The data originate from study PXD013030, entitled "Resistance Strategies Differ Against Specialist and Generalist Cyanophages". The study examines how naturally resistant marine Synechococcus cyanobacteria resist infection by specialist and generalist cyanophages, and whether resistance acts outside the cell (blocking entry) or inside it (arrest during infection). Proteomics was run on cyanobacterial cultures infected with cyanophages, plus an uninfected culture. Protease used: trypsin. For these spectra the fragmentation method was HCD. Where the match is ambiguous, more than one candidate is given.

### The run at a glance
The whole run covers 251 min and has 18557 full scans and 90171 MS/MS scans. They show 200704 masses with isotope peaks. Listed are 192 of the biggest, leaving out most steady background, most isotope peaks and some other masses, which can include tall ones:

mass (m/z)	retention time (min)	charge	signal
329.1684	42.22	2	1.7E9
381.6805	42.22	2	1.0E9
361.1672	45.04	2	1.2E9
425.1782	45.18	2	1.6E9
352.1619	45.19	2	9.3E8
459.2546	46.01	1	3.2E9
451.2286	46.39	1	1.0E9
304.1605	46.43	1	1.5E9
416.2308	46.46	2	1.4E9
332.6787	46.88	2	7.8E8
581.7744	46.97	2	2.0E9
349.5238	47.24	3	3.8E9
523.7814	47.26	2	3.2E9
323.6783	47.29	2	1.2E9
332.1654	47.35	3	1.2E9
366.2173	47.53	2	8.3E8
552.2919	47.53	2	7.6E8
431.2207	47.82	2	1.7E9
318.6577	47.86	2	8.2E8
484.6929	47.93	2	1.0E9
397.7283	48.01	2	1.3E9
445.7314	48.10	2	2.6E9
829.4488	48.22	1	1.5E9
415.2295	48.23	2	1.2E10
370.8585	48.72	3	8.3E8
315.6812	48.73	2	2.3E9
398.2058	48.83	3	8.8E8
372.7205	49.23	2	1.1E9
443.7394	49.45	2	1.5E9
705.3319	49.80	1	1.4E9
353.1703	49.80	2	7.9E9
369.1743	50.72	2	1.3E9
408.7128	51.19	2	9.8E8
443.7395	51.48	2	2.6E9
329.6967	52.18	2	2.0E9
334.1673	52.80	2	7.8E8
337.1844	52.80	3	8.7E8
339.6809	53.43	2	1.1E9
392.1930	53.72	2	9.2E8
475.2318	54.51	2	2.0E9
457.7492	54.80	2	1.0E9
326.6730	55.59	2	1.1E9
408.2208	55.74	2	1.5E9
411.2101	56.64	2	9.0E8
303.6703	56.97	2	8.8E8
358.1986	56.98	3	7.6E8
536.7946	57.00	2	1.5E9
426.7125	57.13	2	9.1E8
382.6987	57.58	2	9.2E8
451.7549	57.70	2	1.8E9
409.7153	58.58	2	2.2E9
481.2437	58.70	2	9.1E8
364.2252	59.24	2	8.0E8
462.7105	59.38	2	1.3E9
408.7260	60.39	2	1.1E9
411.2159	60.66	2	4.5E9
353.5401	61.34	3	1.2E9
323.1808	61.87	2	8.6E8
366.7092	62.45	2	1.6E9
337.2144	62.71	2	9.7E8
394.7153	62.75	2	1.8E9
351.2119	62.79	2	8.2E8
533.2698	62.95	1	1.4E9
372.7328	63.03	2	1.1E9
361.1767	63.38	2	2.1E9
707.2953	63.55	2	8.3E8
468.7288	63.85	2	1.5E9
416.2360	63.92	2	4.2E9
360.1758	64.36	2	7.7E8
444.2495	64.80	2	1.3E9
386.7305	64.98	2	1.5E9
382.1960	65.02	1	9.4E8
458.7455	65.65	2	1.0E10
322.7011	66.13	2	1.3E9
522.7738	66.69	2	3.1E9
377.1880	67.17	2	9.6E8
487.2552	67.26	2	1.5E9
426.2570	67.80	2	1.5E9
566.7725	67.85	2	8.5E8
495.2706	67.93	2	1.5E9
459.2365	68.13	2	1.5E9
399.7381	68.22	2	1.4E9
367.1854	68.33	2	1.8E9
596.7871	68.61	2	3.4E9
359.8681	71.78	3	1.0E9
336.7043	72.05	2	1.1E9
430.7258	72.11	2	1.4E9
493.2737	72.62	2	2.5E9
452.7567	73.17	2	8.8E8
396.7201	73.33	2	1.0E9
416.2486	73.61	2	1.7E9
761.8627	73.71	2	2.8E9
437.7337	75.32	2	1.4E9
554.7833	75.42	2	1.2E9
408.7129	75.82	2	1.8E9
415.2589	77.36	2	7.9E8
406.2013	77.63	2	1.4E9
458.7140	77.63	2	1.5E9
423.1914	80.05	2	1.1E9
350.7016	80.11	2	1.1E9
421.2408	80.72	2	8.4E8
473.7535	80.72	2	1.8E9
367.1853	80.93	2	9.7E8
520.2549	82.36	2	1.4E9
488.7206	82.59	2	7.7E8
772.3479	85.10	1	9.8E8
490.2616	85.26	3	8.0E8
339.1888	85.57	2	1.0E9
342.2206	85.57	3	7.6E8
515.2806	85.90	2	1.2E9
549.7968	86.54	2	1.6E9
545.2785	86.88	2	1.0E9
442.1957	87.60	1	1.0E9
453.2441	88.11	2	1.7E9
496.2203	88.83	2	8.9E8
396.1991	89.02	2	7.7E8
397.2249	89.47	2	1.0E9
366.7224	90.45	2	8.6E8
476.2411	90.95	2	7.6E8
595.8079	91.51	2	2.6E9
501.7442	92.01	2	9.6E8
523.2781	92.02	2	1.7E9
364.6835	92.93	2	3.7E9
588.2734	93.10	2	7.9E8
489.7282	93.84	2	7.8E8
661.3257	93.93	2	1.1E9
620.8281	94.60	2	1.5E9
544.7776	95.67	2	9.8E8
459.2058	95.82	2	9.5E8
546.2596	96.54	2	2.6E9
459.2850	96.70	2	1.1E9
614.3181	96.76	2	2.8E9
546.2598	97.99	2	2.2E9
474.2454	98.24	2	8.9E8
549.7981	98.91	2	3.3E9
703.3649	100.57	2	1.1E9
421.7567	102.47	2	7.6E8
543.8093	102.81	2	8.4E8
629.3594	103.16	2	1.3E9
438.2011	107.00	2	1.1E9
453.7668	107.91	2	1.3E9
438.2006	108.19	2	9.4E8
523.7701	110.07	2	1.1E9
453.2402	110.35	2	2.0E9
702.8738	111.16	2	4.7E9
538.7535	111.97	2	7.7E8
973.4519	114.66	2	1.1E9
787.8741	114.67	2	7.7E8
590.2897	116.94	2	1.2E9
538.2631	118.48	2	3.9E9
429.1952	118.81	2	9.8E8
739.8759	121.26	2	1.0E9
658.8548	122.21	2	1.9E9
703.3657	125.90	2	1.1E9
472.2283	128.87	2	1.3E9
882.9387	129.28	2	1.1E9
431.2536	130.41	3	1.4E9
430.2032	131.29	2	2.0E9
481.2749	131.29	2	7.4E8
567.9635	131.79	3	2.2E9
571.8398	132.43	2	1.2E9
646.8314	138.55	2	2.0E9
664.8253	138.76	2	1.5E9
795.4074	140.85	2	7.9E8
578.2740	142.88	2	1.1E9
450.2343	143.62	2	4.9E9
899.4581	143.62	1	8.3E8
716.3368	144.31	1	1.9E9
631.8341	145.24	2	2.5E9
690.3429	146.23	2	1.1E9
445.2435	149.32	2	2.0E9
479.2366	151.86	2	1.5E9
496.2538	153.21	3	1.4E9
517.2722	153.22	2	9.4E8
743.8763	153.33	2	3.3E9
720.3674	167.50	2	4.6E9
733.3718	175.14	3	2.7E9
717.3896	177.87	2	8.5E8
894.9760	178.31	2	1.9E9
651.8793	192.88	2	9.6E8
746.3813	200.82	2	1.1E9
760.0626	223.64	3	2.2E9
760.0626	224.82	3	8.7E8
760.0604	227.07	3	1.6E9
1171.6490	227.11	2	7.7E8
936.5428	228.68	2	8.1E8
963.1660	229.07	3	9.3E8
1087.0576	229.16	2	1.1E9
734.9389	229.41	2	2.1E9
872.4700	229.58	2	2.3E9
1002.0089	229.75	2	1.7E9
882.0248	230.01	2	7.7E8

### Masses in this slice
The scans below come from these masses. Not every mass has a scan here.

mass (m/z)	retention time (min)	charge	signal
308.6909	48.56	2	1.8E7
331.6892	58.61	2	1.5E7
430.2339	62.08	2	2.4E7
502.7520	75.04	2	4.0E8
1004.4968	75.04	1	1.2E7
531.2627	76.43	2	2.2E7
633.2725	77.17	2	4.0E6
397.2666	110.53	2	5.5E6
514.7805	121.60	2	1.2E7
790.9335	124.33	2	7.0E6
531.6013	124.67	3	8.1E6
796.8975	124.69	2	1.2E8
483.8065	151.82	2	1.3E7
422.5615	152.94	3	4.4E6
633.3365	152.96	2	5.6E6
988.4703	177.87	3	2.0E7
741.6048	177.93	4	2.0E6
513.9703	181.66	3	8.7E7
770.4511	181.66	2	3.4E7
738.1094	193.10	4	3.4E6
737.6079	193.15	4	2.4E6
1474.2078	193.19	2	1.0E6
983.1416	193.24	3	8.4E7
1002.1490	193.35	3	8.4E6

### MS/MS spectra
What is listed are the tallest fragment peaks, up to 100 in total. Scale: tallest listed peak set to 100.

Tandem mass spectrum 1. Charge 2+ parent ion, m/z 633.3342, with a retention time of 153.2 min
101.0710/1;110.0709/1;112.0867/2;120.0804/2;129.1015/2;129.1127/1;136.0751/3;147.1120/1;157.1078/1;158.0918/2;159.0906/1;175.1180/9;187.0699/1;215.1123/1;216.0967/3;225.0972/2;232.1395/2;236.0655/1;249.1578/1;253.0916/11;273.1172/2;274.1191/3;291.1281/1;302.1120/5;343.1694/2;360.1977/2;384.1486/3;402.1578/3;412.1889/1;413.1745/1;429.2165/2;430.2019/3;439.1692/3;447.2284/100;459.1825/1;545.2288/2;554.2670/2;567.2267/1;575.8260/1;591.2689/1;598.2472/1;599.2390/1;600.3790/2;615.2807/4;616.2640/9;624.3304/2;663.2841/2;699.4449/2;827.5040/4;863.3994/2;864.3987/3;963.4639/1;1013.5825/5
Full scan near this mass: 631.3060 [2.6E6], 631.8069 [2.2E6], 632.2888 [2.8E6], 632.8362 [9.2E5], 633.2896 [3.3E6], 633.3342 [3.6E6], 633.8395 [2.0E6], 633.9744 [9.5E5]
Rank 1: DHWQVLLQAR [high]
Identified fragments:
ion	m/z
b2	253.09
y1	175.12
y8	1013.58
y7	827.50
b3	439.17
y1-17	158.09
y6	699.44
a2	225.10
y5	600.38
imm(R-17)	112.09
precursor-18^2+	624.33
y9^2+	575.83
b4	567.23
imm(H)	110.07
y1-18	157.11
imm(R)	129.11
imm(W)	159.09
imm(Q)	101.07

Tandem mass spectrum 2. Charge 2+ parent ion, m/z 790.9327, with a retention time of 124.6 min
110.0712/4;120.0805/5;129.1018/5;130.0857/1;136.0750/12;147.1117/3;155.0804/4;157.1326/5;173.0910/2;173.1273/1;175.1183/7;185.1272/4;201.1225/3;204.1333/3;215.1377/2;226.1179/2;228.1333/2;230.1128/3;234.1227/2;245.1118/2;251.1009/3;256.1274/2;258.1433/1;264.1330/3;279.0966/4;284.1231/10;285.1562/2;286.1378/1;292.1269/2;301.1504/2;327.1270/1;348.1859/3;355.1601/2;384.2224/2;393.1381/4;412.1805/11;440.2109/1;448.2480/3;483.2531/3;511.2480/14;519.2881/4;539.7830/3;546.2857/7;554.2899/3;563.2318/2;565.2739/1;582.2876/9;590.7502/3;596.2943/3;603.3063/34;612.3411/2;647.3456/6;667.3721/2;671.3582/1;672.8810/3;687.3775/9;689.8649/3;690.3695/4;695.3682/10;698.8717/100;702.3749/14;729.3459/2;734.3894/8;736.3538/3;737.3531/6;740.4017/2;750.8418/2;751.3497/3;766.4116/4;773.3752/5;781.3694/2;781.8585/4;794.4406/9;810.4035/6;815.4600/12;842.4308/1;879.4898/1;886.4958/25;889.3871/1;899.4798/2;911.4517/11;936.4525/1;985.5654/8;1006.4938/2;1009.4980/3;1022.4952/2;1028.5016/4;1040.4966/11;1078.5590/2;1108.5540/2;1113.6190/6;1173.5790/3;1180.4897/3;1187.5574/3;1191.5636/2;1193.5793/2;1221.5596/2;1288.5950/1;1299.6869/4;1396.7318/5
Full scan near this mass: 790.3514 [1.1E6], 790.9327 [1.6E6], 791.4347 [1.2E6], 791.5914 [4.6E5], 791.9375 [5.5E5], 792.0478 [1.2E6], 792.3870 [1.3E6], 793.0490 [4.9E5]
Rank 1: ISAGEHVALVGPTGSGK at M+1 [high]
Identified fragments:
ion	m/z
y7	603.31
y10	886.50
y8	702.37
y9	815.46
y11	985.57
y6	546.29
y1-18	129.10
y15^2+	690.37
imm(H)	110.07
y1	147.11
y4	348.19
y2	204.13
b2	201.12
internal GPT	256.13
y1-17	130.09
a2	173.13
b5-18	440.21

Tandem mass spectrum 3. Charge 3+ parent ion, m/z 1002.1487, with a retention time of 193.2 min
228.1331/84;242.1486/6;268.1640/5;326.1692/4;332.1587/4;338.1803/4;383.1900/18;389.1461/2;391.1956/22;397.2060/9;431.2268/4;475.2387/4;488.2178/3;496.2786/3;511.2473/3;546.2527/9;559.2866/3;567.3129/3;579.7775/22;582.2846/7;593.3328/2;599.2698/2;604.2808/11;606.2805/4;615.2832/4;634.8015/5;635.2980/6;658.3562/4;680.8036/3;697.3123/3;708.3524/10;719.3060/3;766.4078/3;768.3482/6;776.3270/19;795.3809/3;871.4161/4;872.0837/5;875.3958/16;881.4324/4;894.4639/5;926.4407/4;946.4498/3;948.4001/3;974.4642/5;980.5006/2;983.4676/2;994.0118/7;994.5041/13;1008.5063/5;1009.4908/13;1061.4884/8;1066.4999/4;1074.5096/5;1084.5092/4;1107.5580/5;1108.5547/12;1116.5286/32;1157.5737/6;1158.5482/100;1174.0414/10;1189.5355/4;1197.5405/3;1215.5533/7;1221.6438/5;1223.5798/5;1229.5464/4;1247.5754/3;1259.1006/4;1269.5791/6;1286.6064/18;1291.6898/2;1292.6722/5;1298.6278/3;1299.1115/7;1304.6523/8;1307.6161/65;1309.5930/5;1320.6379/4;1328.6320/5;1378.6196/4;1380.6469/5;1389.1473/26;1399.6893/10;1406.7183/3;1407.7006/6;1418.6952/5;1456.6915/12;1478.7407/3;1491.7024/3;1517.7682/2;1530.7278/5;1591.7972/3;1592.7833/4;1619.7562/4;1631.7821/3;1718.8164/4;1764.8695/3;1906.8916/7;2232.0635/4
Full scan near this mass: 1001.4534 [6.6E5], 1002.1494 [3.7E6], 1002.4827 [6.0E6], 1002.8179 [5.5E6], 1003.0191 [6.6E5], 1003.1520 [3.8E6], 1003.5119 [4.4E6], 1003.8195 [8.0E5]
Rank 1: [Carbamidomethyl]-GIYPAVDPLDSTSTMLQPSVVGDEHYR [moderate]
Identified fragments:
ion	m/z
y10	1158.55
b2	228.13
y24^2+	1307.62
y20^2+	1116.53
y25^2+	1389.15
b3	391.20
y10^2+	579.78
y6	776.33
internal PAVD	383.19
y7	875.40
b14-18	1456.69
y4	604.28
y12	1399.69
y21^2+	1174.04
y9	1061.49
y17	1906.89
y24-17^2+	1299.11
y11-17^2+	635.30
y11-17	1269.58
internal LQ	242.15
y24^3+	872.08
y22^2+	1223.58
y11-18^2+	634.80
y8	974.46
internal PAV	268.16
y25-17^2+	1380.65
y13	1530.73
y20	2232.06
b6	658.36
b16	1718.82
internal DPL	326.17
y3	475.24
internal YPA	332.16
y25^3+	926.44
y23^2+	1259.10
y2	338.18
internal YPAV	431.23
b5	559.29
y14	1631.78
y5	719.31

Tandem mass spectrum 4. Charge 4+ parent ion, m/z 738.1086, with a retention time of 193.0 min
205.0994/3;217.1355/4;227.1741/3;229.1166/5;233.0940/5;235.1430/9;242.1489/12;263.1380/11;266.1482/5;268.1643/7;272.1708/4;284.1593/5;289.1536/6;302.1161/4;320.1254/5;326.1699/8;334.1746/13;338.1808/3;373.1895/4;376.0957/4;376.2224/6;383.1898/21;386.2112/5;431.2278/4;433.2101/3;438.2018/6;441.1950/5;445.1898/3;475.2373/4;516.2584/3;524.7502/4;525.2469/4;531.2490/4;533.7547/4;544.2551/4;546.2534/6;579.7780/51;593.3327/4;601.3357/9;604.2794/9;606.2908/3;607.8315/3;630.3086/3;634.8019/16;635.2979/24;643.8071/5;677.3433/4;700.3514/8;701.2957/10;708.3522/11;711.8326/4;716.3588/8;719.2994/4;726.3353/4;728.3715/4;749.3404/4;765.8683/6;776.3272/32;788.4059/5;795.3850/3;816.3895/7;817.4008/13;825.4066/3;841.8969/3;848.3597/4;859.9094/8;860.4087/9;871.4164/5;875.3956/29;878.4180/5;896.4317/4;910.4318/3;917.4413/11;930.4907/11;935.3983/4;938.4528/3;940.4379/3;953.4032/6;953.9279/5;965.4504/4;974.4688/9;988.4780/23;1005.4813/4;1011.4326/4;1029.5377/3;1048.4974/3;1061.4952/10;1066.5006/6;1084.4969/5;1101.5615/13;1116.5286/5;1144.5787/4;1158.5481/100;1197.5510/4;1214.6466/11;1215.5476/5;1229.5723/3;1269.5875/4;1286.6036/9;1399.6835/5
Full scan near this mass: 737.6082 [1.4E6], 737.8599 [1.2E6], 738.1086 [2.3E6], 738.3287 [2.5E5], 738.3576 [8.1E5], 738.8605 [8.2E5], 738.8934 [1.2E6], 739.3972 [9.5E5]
Rank 1: GIYPAVDPLDSTSTMLQPSVVGDEHYR at M+2 [very high]
Identified fragments:
ion	m/z
y10	1158.55
y10^2+	579.78
y6	776.33
y7	875.40
y11-17^2+	635.30
internal PAVD	383.19
y11-18^2+	634.80
b3	334.17
internal LQ	242.15
y5-18	701.30
y9	1061.50
y15^2+ M+1	860.41
y4	604.28
y8	974.47
y11	1286.60
b6	601.34
b7	716.36
y12^2+	700.35
internal DPL	326.17
y15^2+	859.91
y14^2+	816.39
internal PAV	268.16
y13^2+	765.87
y7^2+	438.20
internal LD	229.12
internal PSV	284.16
internal DPLD	441.20
internal TM	233.09
internal PSV-18	266.15
y11^2+	643.81
internal STM	320.13
y12	1399.68
y20^2+	1116.53
y11-17	1269.59
internal STM-18	302.12
y5	719.30
y3	475.24
internal MLQ	373.19
b4	431.23
y9^2+	531.25
internal TM-28	205.10
internal STML	433.21
y16^2+	910.43
y2	338.18

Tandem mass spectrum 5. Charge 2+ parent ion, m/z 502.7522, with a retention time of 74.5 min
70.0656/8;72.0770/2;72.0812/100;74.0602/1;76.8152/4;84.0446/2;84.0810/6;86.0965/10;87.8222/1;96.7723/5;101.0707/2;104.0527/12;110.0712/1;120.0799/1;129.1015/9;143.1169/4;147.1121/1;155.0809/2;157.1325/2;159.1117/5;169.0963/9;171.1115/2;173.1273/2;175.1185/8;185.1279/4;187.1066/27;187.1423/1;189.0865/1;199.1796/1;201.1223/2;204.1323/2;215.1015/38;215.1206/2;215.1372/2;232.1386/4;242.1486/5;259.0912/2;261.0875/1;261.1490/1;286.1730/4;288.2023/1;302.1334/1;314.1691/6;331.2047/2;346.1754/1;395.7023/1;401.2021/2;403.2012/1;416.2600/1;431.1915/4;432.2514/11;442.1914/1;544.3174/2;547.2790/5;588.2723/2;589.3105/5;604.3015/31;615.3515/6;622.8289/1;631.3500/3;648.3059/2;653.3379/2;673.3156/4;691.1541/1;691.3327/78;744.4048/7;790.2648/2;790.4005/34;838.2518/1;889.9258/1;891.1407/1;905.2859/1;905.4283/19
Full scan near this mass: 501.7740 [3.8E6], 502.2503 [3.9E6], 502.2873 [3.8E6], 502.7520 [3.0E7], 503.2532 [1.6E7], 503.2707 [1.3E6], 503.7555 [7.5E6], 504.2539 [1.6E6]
Rank 1: VDVSGDTVGR [very high]
Identified fragments:
ion	m/z
imm(V)	72.08
y7	691.33
b2	215.10
y8	790.40
y6	604.30
a2	187.11
y9	905.43
y4	432.25
y1	175.12
b3	314.17
y5	547.28
y2	232.14
y7-18	673.32
a3	286.17
internal TV	201.12
y3	331.20
b4	401.20
internal TV-28	173.13
internal DVS	302.13
y8^2+	395.70
imm(T)	74.06

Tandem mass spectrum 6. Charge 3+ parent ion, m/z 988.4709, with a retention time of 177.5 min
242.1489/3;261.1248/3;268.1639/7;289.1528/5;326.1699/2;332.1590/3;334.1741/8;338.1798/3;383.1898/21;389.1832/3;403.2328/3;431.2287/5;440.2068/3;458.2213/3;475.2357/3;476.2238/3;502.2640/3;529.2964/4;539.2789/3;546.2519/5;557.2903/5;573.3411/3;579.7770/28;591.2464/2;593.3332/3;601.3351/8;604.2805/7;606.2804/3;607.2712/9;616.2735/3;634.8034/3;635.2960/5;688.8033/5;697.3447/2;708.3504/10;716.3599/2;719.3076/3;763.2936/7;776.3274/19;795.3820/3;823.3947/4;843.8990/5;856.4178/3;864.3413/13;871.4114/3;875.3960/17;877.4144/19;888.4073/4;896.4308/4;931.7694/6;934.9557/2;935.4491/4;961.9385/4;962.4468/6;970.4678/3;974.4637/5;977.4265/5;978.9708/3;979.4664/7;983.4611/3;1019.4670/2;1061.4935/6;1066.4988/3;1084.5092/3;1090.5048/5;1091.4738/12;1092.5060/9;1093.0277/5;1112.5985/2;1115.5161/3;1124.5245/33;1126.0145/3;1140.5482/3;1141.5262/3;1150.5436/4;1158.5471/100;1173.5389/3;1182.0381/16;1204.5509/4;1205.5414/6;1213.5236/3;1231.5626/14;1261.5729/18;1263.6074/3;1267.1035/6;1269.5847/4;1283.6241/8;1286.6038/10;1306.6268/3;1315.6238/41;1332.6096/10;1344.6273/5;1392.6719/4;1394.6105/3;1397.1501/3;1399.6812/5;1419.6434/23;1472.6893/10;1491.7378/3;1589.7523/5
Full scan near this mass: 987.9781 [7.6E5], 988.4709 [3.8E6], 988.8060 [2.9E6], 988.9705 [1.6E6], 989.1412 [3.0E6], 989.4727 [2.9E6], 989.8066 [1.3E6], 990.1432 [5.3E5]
Rank 1: GIYPAVDPLDSTSTM[Oxidation]LQPSVVGDEHYR [very high]
Identified fragments:
ion	m/z
y10	1158.55
y24^2+	1315.62
y20^2+	1124.52
y10^2+	579.78
internal PAVD	383.19
y24^3+	877.41
y6	776.33
y7	875.40
y21^2+	1182.04
y22^2+	1231.56
y11	1286.60
b3	334.17
b6	601.34
y24-64^2+	1283.62
y4	604.28
internal PAV	268.16
y17^2+ M+1	962.45
y9	1061.49
y25^3+	931.77
y23^2+	1267.10
y12	1399.68
y8	974.46
b4	431.23
y11-17^2+	635.30
y17^2+	961.94
y11-17	1269.58
y10-17	1141.53
y2	338.18
y5	719.31
y3	475.24
internal LQ	242.15
a4	403.23
y11-18^2+	634.80
b5	502.26
y20-18^2+	1115.52
internal YPA	332.16
y25^2+	1397.15
internal M[Oxidation]L	261.12
y10-18	1140.55
internal M[Oxidation]LQ	389.18
internal DPL	326.17
b7	716.36
y18^2+	1019.47

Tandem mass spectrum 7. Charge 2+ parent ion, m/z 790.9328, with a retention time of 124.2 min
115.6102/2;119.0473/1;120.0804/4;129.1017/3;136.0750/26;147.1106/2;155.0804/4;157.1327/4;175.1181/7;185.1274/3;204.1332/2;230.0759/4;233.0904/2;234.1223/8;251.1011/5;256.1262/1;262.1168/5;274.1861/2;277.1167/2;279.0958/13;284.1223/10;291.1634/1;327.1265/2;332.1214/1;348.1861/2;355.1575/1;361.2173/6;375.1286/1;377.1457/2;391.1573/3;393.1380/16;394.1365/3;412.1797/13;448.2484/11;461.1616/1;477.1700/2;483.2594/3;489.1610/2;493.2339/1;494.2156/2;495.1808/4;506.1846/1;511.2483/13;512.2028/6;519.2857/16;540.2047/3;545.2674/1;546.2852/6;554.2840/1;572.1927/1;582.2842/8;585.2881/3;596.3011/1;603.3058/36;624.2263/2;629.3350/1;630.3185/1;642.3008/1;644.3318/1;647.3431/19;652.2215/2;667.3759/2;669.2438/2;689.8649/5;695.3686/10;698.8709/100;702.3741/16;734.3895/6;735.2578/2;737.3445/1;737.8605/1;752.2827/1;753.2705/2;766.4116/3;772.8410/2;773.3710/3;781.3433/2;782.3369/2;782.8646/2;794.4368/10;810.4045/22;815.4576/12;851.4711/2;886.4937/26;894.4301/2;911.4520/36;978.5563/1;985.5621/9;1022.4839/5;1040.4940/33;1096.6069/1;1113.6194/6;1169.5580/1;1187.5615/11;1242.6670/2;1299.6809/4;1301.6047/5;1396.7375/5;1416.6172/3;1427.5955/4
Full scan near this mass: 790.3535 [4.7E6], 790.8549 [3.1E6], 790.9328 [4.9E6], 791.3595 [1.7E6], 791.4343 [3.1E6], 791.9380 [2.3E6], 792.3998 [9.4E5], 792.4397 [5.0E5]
Rank 1: ISAGEHVALVGPTGSGK at M+1 [high]
Identified fragments:
ion	m/z
y7	603.31
y10	886.49
y8	702.37
y9	815.46
y11	985.56
y6	546.29
y1-18	129.10
y4	348.19
y2	204.13
y1	147.11
y3	291.16

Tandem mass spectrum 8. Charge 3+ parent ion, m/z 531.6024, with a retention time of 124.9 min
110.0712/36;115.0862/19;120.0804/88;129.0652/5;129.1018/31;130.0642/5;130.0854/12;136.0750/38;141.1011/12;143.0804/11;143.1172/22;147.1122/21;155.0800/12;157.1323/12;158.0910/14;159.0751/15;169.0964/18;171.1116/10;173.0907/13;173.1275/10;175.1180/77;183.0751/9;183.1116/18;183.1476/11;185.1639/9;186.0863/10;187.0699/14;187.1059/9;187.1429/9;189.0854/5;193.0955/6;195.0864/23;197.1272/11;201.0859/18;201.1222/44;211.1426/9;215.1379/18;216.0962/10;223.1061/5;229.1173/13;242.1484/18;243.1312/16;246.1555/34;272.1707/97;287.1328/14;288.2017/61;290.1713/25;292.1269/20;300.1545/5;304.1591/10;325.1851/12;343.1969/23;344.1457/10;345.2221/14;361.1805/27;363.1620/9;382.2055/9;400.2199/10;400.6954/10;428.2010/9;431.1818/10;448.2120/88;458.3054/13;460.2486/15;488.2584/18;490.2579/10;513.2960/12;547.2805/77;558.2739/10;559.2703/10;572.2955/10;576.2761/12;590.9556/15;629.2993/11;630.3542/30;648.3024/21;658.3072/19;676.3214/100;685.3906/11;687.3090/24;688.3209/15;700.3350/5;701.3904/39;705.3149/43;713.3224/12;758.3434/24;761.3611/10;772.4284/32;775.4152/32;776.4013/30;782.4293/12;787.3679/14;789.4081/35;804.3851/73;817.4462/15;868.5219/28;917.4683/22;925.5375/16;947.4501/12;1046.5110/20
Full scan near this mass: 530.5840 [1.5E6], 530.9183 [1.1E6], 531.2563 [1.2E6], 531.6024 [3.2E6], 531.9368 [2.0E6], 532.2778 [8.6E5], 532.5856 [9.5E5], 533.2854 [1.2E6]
Rank 1: KDFQGEVIEVSGER [very high]
Identified fragments:
ion	m/z
y6	676.32
y4	448.21
imm(F)	120.08
y5	547.28
y1	175.12
b7	804.39
b6	705.31
y7	789.41
y3	361.18
b6-18	687.31
b8	917.47
b9	1046.51
y6-18	658.31
y1-17	158.09
y2-17	287.13
b5	576.28
y4-17	431.18
y4-17^2+	216.10
y2	304.16

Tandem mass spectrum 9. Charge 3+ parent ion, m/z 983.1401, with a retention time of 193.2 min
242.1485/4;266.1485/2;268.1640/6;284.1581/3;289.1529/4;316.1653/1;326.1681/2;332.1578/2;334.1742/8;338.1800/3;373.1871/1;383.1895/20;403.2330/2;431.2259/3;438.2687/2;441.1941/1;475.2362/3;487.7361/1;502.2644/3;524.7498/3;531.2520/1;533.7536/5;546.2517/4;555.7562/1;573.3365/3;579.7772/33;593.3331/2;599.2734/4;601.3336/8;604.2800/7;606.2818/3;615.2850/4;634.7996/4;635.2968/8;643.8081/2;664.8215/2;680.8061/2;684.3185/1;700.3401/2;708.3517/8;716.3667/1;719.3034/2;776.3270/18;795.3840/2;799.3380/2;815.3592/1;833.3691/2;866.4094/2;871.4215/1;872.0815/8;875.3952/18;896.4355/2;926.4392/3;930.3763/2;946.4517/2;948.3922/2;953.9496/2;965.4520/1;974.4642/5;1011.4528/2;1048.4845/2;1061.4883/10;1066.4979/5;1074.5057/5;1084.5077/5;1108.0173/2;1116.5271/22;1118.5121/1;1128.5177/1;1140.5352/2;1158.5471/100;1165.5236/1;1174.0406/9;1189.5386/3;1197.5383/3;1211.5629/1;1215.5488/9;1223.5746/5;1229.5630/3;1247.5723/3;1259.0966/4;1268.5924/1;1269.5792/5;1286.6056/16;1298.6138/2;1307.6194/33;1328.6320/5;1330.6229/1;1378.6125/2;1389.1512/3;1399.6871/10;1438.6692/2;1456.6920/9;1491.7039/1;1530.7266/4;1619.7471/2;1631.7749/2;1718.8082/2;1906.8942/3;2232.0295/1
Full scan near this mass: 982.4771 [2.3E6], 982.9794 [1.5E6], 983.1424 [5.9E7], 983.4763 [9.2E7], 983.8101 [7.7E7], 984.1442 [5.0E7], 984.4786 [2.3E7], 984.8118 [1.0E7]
Against scan 6, the neutral mass is about 15.99 Da lighter. The peaks in common include that scan's y6, y7, y8, y9, y10, y10^2+, y11 and y12. Moved by the same mass, divided by the ion's charge: that scan's y17^2+ to 953.95, y18^2+ to 1011.45, y20^2+ to 1116.53, y21^2+ to 1174.04, y22^2+ to 1223.57.
Rank 1: GIYPAVDPLDSTSTMLQPSVVGDEHYR [very high]
Identified fragments:
ion	m/z
y10	1158.55
y10^2+	579.78
y24^2+	1307.62
y20^2+	1116.53
internal PAVD	383.19
y6	776.33
y7	875.40
y11	1286.61
y12	1399.69
y9	1061.49
y21^2+	1174.04
y24^3+	872.08
y11-17^2+	635.30
b3	334.17
b6	601.33
y4	604.28
internal PAV	268.16
y11-17	1269.58
y8	974.46
y22^2+	1223.57
y11-18^2+	634.80
y13	1530.73
y23^2+	1259.10
internal LQ	242.15
a6	573.34
y3	475.24
y2	338.18
b4	431.23
y17	1906.89
y25^3+	926.44
y25^2+	1389.15
b5	502.26
internal PSV	284.16
y10-18	1140.54
internal PSV-18	266.15
y20-17^2+	1108.02
y17^2+	953.95
internal YPA	332.16
y15	1718.81
b13-18	1298.61
internal DPL	326.17
y5	719.30
y14	1631.77
y11^2+	643.81
y18^2+	1011.45
a4	403.23
internal MLQ	373.19
y9^2+	531.25
internal DPLD	441.19
y11-18	1268.59
y20	2232.03
y8^2+	487.74
y21-17^2+	1165.52
b3-18	316.17

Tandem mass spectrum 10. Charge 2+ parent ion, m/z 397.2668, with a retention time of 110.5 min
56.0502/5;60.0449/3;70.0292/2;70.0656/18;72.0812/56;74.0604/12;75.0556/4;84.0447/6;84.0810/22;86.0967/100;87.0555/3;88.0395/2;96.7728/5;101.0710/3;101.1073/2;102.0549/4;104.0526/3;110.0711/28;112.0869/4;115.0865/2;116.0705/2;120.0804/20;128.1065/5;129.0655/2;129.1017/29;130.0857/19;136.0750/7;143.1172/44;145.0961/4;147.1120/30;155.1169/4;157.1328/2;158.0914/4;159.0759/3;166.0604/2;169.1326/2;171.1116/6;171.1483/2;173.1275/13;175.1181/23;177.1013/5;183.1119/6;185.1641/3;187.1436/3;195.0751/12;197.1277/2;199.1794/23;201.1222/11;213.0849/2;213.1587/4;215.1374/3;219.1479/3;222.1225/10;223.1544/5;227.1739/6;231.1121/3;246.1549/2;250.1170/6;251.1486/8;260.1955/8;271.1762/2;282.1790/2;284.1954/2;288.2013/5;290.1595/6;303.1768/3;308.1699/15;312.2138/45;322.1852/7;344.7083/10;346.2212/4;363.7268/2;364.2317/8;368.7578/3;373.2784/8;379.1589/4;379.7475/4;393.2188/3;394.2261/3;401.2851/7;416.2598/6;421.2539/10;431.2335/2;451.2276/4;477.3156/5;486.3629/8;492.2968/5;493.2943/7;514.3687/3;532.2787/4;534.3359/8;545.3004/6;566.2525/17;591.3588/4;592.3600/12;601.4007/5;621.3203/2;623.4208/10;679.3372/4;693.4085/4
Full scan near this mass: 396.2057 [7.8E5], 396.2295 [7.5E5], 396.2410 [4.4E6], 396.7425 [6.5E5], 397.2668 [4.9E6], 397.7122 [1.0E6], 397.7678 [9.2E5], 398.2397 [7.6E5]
Rank 1: LGHLLLK [high]
Identified fragments:
ion	m/z
imm(L/I)	86.10
y5^2+	312.21
a2	143.12
y1	147.11
y1-18	129.10
imm(H)	110.07
imm(K-17)	84.08
y1-17	130.09
b3	308.17
y5	623.42
b4	421.25
b5	534.34
y2	260.20
y4	486.36
y3	373.28
internal HLL	364.23
b3-18	290.16
b2	171.11
internal HLLL	477.32
imm(K)	101.11

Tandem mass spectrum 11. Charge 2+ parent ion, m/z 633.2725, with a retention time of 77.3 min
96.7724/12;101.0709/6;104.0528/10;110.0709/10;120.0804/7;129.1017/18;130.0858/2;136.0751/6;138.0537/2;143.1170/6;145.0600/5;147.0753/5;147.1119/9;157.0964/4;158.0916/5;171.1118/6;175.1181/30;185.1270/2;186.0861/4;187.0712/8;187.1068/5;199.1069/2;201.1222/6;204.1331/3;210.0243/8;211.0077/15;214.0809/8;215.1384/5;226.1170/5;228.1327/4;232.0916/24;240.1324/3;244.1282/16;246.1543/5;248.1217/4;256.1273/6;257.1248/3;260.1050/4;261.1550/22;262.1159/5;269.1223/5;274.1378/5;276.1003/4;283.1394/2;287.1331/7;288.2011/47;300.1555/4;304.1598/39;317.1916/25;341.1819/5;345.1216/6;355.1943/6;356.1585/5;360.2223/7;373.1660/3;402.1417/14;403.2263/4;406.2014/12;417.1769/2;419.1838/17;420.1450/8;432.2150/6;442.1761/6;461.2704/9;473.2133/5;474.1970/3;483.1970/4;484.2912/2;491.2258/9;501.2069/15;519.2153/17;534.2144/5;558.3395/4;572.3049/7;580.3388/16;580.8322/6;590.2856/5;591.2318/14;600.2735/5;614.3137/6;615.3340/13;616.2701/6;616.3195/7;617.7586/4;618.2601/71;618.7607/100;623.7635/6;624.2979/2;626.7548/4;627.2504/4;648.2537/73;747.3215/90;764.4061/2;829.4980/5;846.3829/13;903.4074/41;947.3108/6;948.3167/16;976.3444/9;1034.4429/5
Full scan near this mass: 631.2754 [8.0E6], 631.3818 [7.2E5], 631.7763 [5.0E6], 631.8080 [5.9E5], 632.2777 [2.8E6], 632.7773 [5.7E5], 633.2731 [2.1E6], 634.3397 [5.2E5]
Rank 1: SGSMGVVGGN[Deamidated]DER [very high]
Identified fragments:
ion	m/z
y7	747.32
y6	648.25
y9	903.41
y2	304.16
y1	175.12
b3	232.09
y3	419.18
b6	519.22
b6-18	501.21
b5-18	402.14
y5	591.23
y8	846.38
imm(M)	104.05
a6	491.23
b3-18	214.08
b5	420.15
y2-17	287.13
b4-18	345.12
y4	534.21
b7-18	600.27
y10	1034.44
b2	145.06
y1-17	158.09
internal GSM	276.10

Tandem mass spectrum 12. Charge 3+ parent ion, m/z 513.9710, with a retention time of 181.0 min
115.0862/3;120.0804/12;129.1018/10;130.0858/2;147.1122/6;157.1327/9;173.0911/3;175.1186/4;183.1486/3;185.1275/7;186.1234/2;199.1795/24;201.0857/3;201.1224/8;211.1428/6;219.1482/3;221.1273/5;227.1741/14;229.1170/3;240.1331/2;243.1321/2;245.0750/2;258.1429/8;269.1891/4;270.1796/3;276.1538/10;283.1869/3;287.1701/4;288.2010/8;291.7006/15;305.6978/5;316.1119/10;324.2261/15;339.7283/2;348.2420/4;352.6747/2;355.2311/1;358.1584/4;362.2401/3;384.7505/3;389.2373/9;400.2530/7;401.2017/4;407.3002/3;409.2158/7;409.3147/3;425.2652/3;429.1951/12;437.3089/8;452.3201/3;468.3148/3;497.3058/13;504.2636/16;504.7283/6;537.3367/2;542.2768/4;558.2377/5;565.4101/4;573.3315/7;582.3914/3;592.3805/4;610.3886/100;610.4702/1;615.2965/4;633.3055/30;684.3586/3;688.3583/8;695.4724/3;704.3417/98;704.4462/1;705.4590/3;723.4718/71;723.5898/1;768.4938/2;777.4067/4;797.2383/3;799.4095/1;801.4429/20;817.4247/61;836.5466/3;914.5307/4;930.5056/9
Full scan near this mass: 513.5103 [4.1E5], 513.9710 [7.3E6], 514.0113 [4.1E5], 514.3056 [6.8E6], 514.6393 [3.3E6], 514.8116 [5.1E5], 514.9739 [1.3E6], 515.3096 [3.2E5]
Rank 1: TGKPLLIIAEDIEK [very high]
Identified fragments:
ion	m/z
b6	610.39
y6	704.34
b7	723.47
y7	817.42
y5	633.31
internal LL-28	199.18
y4	504.26
internal PLL	324.23
internal LL	227.17
b5	497.31
internal IAED	429.20
y1-18	129.10
y2	276.15
internal AED	316.11
y3	389.24
y8	930.51
internal IA-28	157.13
internal PLLI	437.31
y2-18	258.14
internal DI-28	201.12
internal IA	185.13
y7^2+	409.22
internal PL	211.14
y1	147.11
b6^2+	305.70
b3	287.17
b6-18	592.38
y5-18	615.30
internal EDI	358.16
b7-18	705.46
internal AE	201.09
internal DI	229.12
internal KPLL	452.32
b7^2+	362.24
a6	582.39
internal AE-28	173.09
internal PL-28	183.15
a7	695.47
y6^2+	352.67
y1-17	130.09
internal GK	186.12
internal IE	243.13
internal ED	245.08
y7-18	799.41

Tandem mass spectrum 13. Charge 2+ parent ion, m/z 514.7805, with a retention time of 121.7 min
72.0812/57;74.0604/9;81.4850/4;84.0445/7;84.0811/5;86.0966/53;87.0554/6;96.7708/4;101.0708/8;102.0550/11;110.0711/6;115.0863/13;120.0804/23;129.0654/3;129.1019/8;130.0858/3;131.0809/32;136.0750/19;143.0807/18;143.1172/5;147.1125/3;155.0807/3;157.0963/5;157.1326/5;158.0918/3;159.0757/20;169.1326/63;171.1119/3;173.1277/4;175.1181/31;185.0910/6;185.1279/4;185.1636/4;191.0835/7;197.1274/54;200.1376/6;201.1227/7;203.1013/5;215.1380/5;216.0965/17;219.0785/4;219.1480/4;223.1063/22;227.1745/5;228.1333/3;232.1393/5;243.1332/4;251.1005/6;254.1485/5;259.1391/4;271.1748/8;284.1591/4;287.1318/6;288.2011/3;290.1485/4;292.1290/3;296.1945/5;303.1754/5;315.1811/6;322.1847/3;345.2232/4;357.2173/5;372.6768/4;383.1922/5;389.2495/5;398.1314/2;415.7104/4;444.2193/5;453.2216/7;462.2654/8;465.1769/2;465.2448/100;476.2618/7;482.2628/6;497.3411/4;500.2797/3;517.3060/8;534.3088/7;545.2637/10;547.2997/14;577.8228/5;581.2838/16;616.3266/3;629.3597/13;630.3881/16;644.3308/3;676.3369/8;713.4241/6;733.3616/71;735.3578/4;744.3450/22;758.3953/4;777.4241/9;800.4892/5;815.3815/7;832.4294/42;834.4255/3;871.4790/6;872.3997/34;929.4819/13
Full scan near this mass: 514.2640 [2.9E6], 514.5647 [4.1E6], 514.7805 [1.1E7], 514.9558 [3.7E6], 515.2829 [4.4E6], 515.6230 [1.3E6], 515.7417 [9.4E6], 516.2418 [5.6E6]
Rank 1: VPVGEAMLGR [very high]
Identified fragments:
ion	m/z
y9^2+	465.24
y7	733.36
a2	169.13
imm(V)	72.08
b2	197.13
imm(L/I)	86.10
y8	832.43
y1	175.12
y5	547.30
y9	929.48
imm(E)	102.06
internal VG-28	129.10
y6	676.34
imm(E-18)	84.04
y4	476.26
b5	482.26
internal LG-28	143.12
internal PVGE	383.19
b3	296.19
y2	232.14
internal PVG	254.15
internal VG	157.10
y3	345.22
y1-17	158.09
internal LG	171.11

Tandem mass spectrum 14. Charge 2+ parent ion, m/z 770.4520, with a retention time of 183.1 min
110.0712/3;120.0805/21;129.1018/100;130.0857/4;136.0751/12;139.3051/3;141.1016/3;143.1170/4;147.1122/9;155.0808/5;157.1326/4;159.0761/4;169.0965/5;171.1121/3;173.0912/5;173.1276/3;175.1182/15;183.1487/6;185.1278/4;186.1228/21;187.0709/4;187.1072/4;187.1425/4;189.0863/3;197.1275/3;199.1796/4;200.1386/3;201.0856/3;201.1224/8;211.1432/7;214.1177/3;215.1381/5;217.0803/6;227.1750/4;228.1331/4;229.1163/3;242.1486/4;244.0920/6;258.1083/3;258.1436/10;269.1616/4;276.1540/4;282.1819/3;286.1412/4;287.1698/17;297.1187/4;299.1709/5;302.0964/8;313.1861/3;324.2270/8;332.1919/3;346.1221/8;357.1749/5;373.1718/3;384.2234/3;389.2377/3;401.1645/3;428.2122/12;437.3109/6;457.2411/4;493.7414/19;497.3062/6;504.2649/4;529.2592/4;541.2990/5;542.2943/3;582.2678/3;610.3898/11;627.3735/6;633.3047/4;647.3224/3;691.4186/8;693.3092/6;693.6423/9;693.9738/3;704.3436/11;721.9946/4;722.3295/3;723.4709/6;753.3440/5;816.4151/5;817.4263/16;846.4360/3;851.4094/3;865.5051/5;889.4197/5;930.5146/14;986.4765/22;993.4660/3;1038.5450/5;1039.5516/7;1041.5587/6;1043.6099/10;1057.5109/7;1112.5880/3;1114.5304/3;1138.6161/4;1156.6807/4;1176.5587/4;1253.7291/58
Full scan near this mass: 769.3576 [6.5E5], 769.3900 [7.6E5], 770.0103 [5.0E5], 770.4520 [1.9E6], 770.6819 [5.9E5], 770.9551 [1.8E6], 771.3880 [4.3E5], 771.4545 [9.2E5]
Same neutral mass as scan 12, at another charge, but 2 min later. Recurring here: scan 12's y1, y2, y3, y4, y5, y6, y7 and y8.
Rank 1: TGKPLLIIAEDIEK [very high]
Identified fragments:
ion	m/z
y1-18	129.10
y11	1253.73
b3	287.17
y7	817.43
y8	930.51
b6	610.39
y6	704.34
y2-18	258.14
y1	147.11
internal PLL	324.23
y12^2+	691.42
b7	723.47
internal PLLI	437.31
y11^2+	627.37
b5	497.31
y1-17	130.09
y10	1156.68
y5	633.30
b3-18	269.16
y8-17^2+	457.24
y2	276.15
b2	159.08
y4	504.26
b4	384.22
y3	389.24

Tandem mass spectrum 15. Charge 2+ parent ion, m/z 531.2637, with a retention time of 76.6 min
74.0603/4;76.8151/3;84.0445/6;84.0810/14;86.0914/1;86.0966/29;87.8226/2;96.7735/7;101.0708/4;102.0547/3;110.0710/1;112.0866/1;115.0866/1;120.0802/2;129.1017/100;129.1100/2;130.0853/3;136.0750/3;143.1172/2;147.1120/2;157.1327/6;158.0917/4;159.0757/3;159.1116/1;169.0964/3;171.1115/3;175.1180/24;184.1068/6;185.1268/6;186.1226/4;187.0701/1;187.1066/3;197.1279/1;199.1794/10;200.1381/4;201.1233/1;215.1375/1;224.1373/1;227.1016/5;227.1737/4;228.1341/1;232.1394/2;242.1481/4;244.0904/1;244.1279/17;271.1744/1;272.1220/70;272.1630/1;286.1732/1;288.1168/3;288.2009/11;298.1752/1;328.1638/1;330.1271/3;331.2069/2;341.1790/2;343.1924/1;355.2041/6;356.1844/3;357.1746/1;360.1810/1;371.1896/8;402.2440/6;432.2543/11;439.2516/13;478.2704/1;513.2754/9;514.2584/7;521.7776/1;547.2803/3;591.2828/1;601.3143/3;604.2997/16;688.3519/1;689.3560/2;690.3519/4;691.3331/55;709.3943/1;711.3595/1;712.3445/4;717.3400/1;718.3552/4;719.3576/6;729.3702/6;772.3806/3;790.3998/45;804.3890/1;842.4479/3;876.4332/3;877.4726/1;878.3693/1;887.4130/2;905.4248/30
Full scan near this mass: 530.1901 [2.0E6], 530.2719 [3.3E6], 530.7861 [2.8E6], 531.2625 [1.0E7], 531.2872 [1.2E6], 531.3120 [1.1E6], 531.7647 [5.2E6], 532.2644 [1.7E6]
Relative to scan 5, the neutral mass is about 57.02 Da heavier. Shared peaks include scan 5's y2, y3, y4, y5, y6, y7, y8 and y9. Shifted by that mass: that scan's b2 to 272.12, b3 to 371.19.
Rank 1: [Carbamidomethyl]-VDVSGDTVGR [high]
Identified fragments:
ion	m/z
a1	129.10
b2	272.12
y7	691.33
y8	790.40
y9	905.42
y1	175.12
a2	244.13
y6	604.30
y4	432.25
b3	371.19
y1-17	158.09
imm(T)	74.06
internal VS	187.11
internal VS-18	169.10
y5	547.28
b9	887.41
y3	331.21
y2	232.14
imm(R-17)	112.09
a3	343.19
internal TV	201.12
internal VS-28	159.11

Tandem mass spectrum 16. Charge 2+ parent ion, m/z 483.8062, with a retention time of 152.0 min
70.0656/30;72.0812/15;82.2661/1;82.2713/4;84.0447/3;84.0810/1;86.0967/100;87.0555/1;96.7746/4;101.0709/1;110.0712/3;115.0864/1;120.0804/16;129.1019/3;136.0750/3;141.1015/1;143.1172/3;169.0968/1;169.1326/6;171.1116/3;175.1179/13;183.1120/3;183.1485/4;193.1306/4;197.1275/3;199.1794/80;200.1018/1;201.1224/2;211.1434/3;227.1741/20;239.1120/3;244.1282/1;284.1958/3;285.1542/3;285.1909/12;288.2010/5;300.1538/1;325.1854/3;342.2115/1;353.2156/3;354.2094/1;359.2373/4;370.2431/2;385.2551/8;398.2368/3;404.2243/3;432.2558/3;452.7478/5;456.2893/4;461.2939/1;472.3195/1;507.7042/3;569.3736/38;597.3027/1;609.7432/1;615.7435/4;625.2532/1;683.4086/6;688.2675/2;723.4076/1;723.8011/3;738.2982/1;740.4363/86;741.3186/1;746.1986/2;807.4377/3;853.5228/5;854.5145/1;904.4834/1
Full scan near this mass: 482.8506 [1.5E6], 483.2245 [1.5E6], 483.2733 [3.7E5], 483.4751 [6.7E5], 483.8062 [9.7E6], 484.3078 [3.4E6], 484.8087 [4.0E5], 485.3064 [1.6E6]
Rank 1: LIGNPLALR [very high]
Identified fragments:
ion	m/z
imm(L/I)	86.10
y7	740.44
a2	199.18
y5	569.37
imm(P)	70.07
b2	227.17
y1	175.12
y5^2+	285.19
y8	853.52
y2	288.20
y3	359.24
internal PL-28	183.15
internal IG-28	143.12
internal IGN	285.15
internal PL	211.14
b3	284.20
internal NPL	325.19
b4	398.24
internal IG	171.11
a4	370.24
y4	472.32
y6^2+	342.21
imm(N)	87.06
y7-17	723.41

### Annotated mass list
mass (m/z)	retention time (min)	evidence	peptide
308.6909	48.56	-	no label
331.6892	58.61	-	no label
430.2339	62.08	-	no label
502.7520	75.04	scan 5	VDVSGDTVGR
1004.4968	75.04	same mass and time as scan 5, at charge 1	VDVSGDTVGR
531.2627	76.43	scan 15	[Carbamidomethyl]-VDVSGDTVGR
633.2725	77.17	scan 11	SGSMGVVGGN[Deamidated]DER
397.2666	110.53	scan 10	LGHLLLK
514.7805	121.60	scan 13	VPVGEAMLGR
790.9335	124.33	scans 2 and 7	ISAGEHVALVGPTGSGK at M+1
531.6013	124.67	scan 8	KDFQGEVIEVSGER
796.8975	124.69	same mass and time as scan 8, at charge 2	KDFQGEVIEVSGER
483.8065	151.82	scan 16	LIGNPLALR
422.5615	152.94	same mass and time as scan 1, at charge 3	DHWQVLLQAR
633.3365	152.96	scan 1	DHWQVLLQAR
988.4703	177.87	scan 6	GIYPAVDPLDSTSTM[Oxidation]LQPSVVGDEHYR
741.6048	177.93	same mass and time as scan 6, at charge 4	GIYPAVDPLDSTSTM[Oxidation]LQPSVVGDEHYR
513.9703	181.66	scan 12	TGKPLLIIAEDIEK
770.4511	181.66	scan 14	TGKPLLIIAEDIEK
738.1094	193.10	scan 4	GIYPAVDPLDSTSTMLQPSVVGDEHYR at M+2
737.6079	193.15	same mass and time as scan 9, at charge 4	GIYPAVDPLDSTSTMLQPSVVGDEHYR
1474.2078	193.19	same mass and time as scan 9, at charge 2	GIYPAVDPLDSTSTMLQPSVVGDEHYR
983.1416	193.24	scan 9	GIYPAVDPLDSTSTMLQPSVVGDEHYR
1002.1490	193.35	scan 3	[Carbamidomethyl]-GIYPAVDPLDSTSTMLQPSVVGDEHYR (uncertain)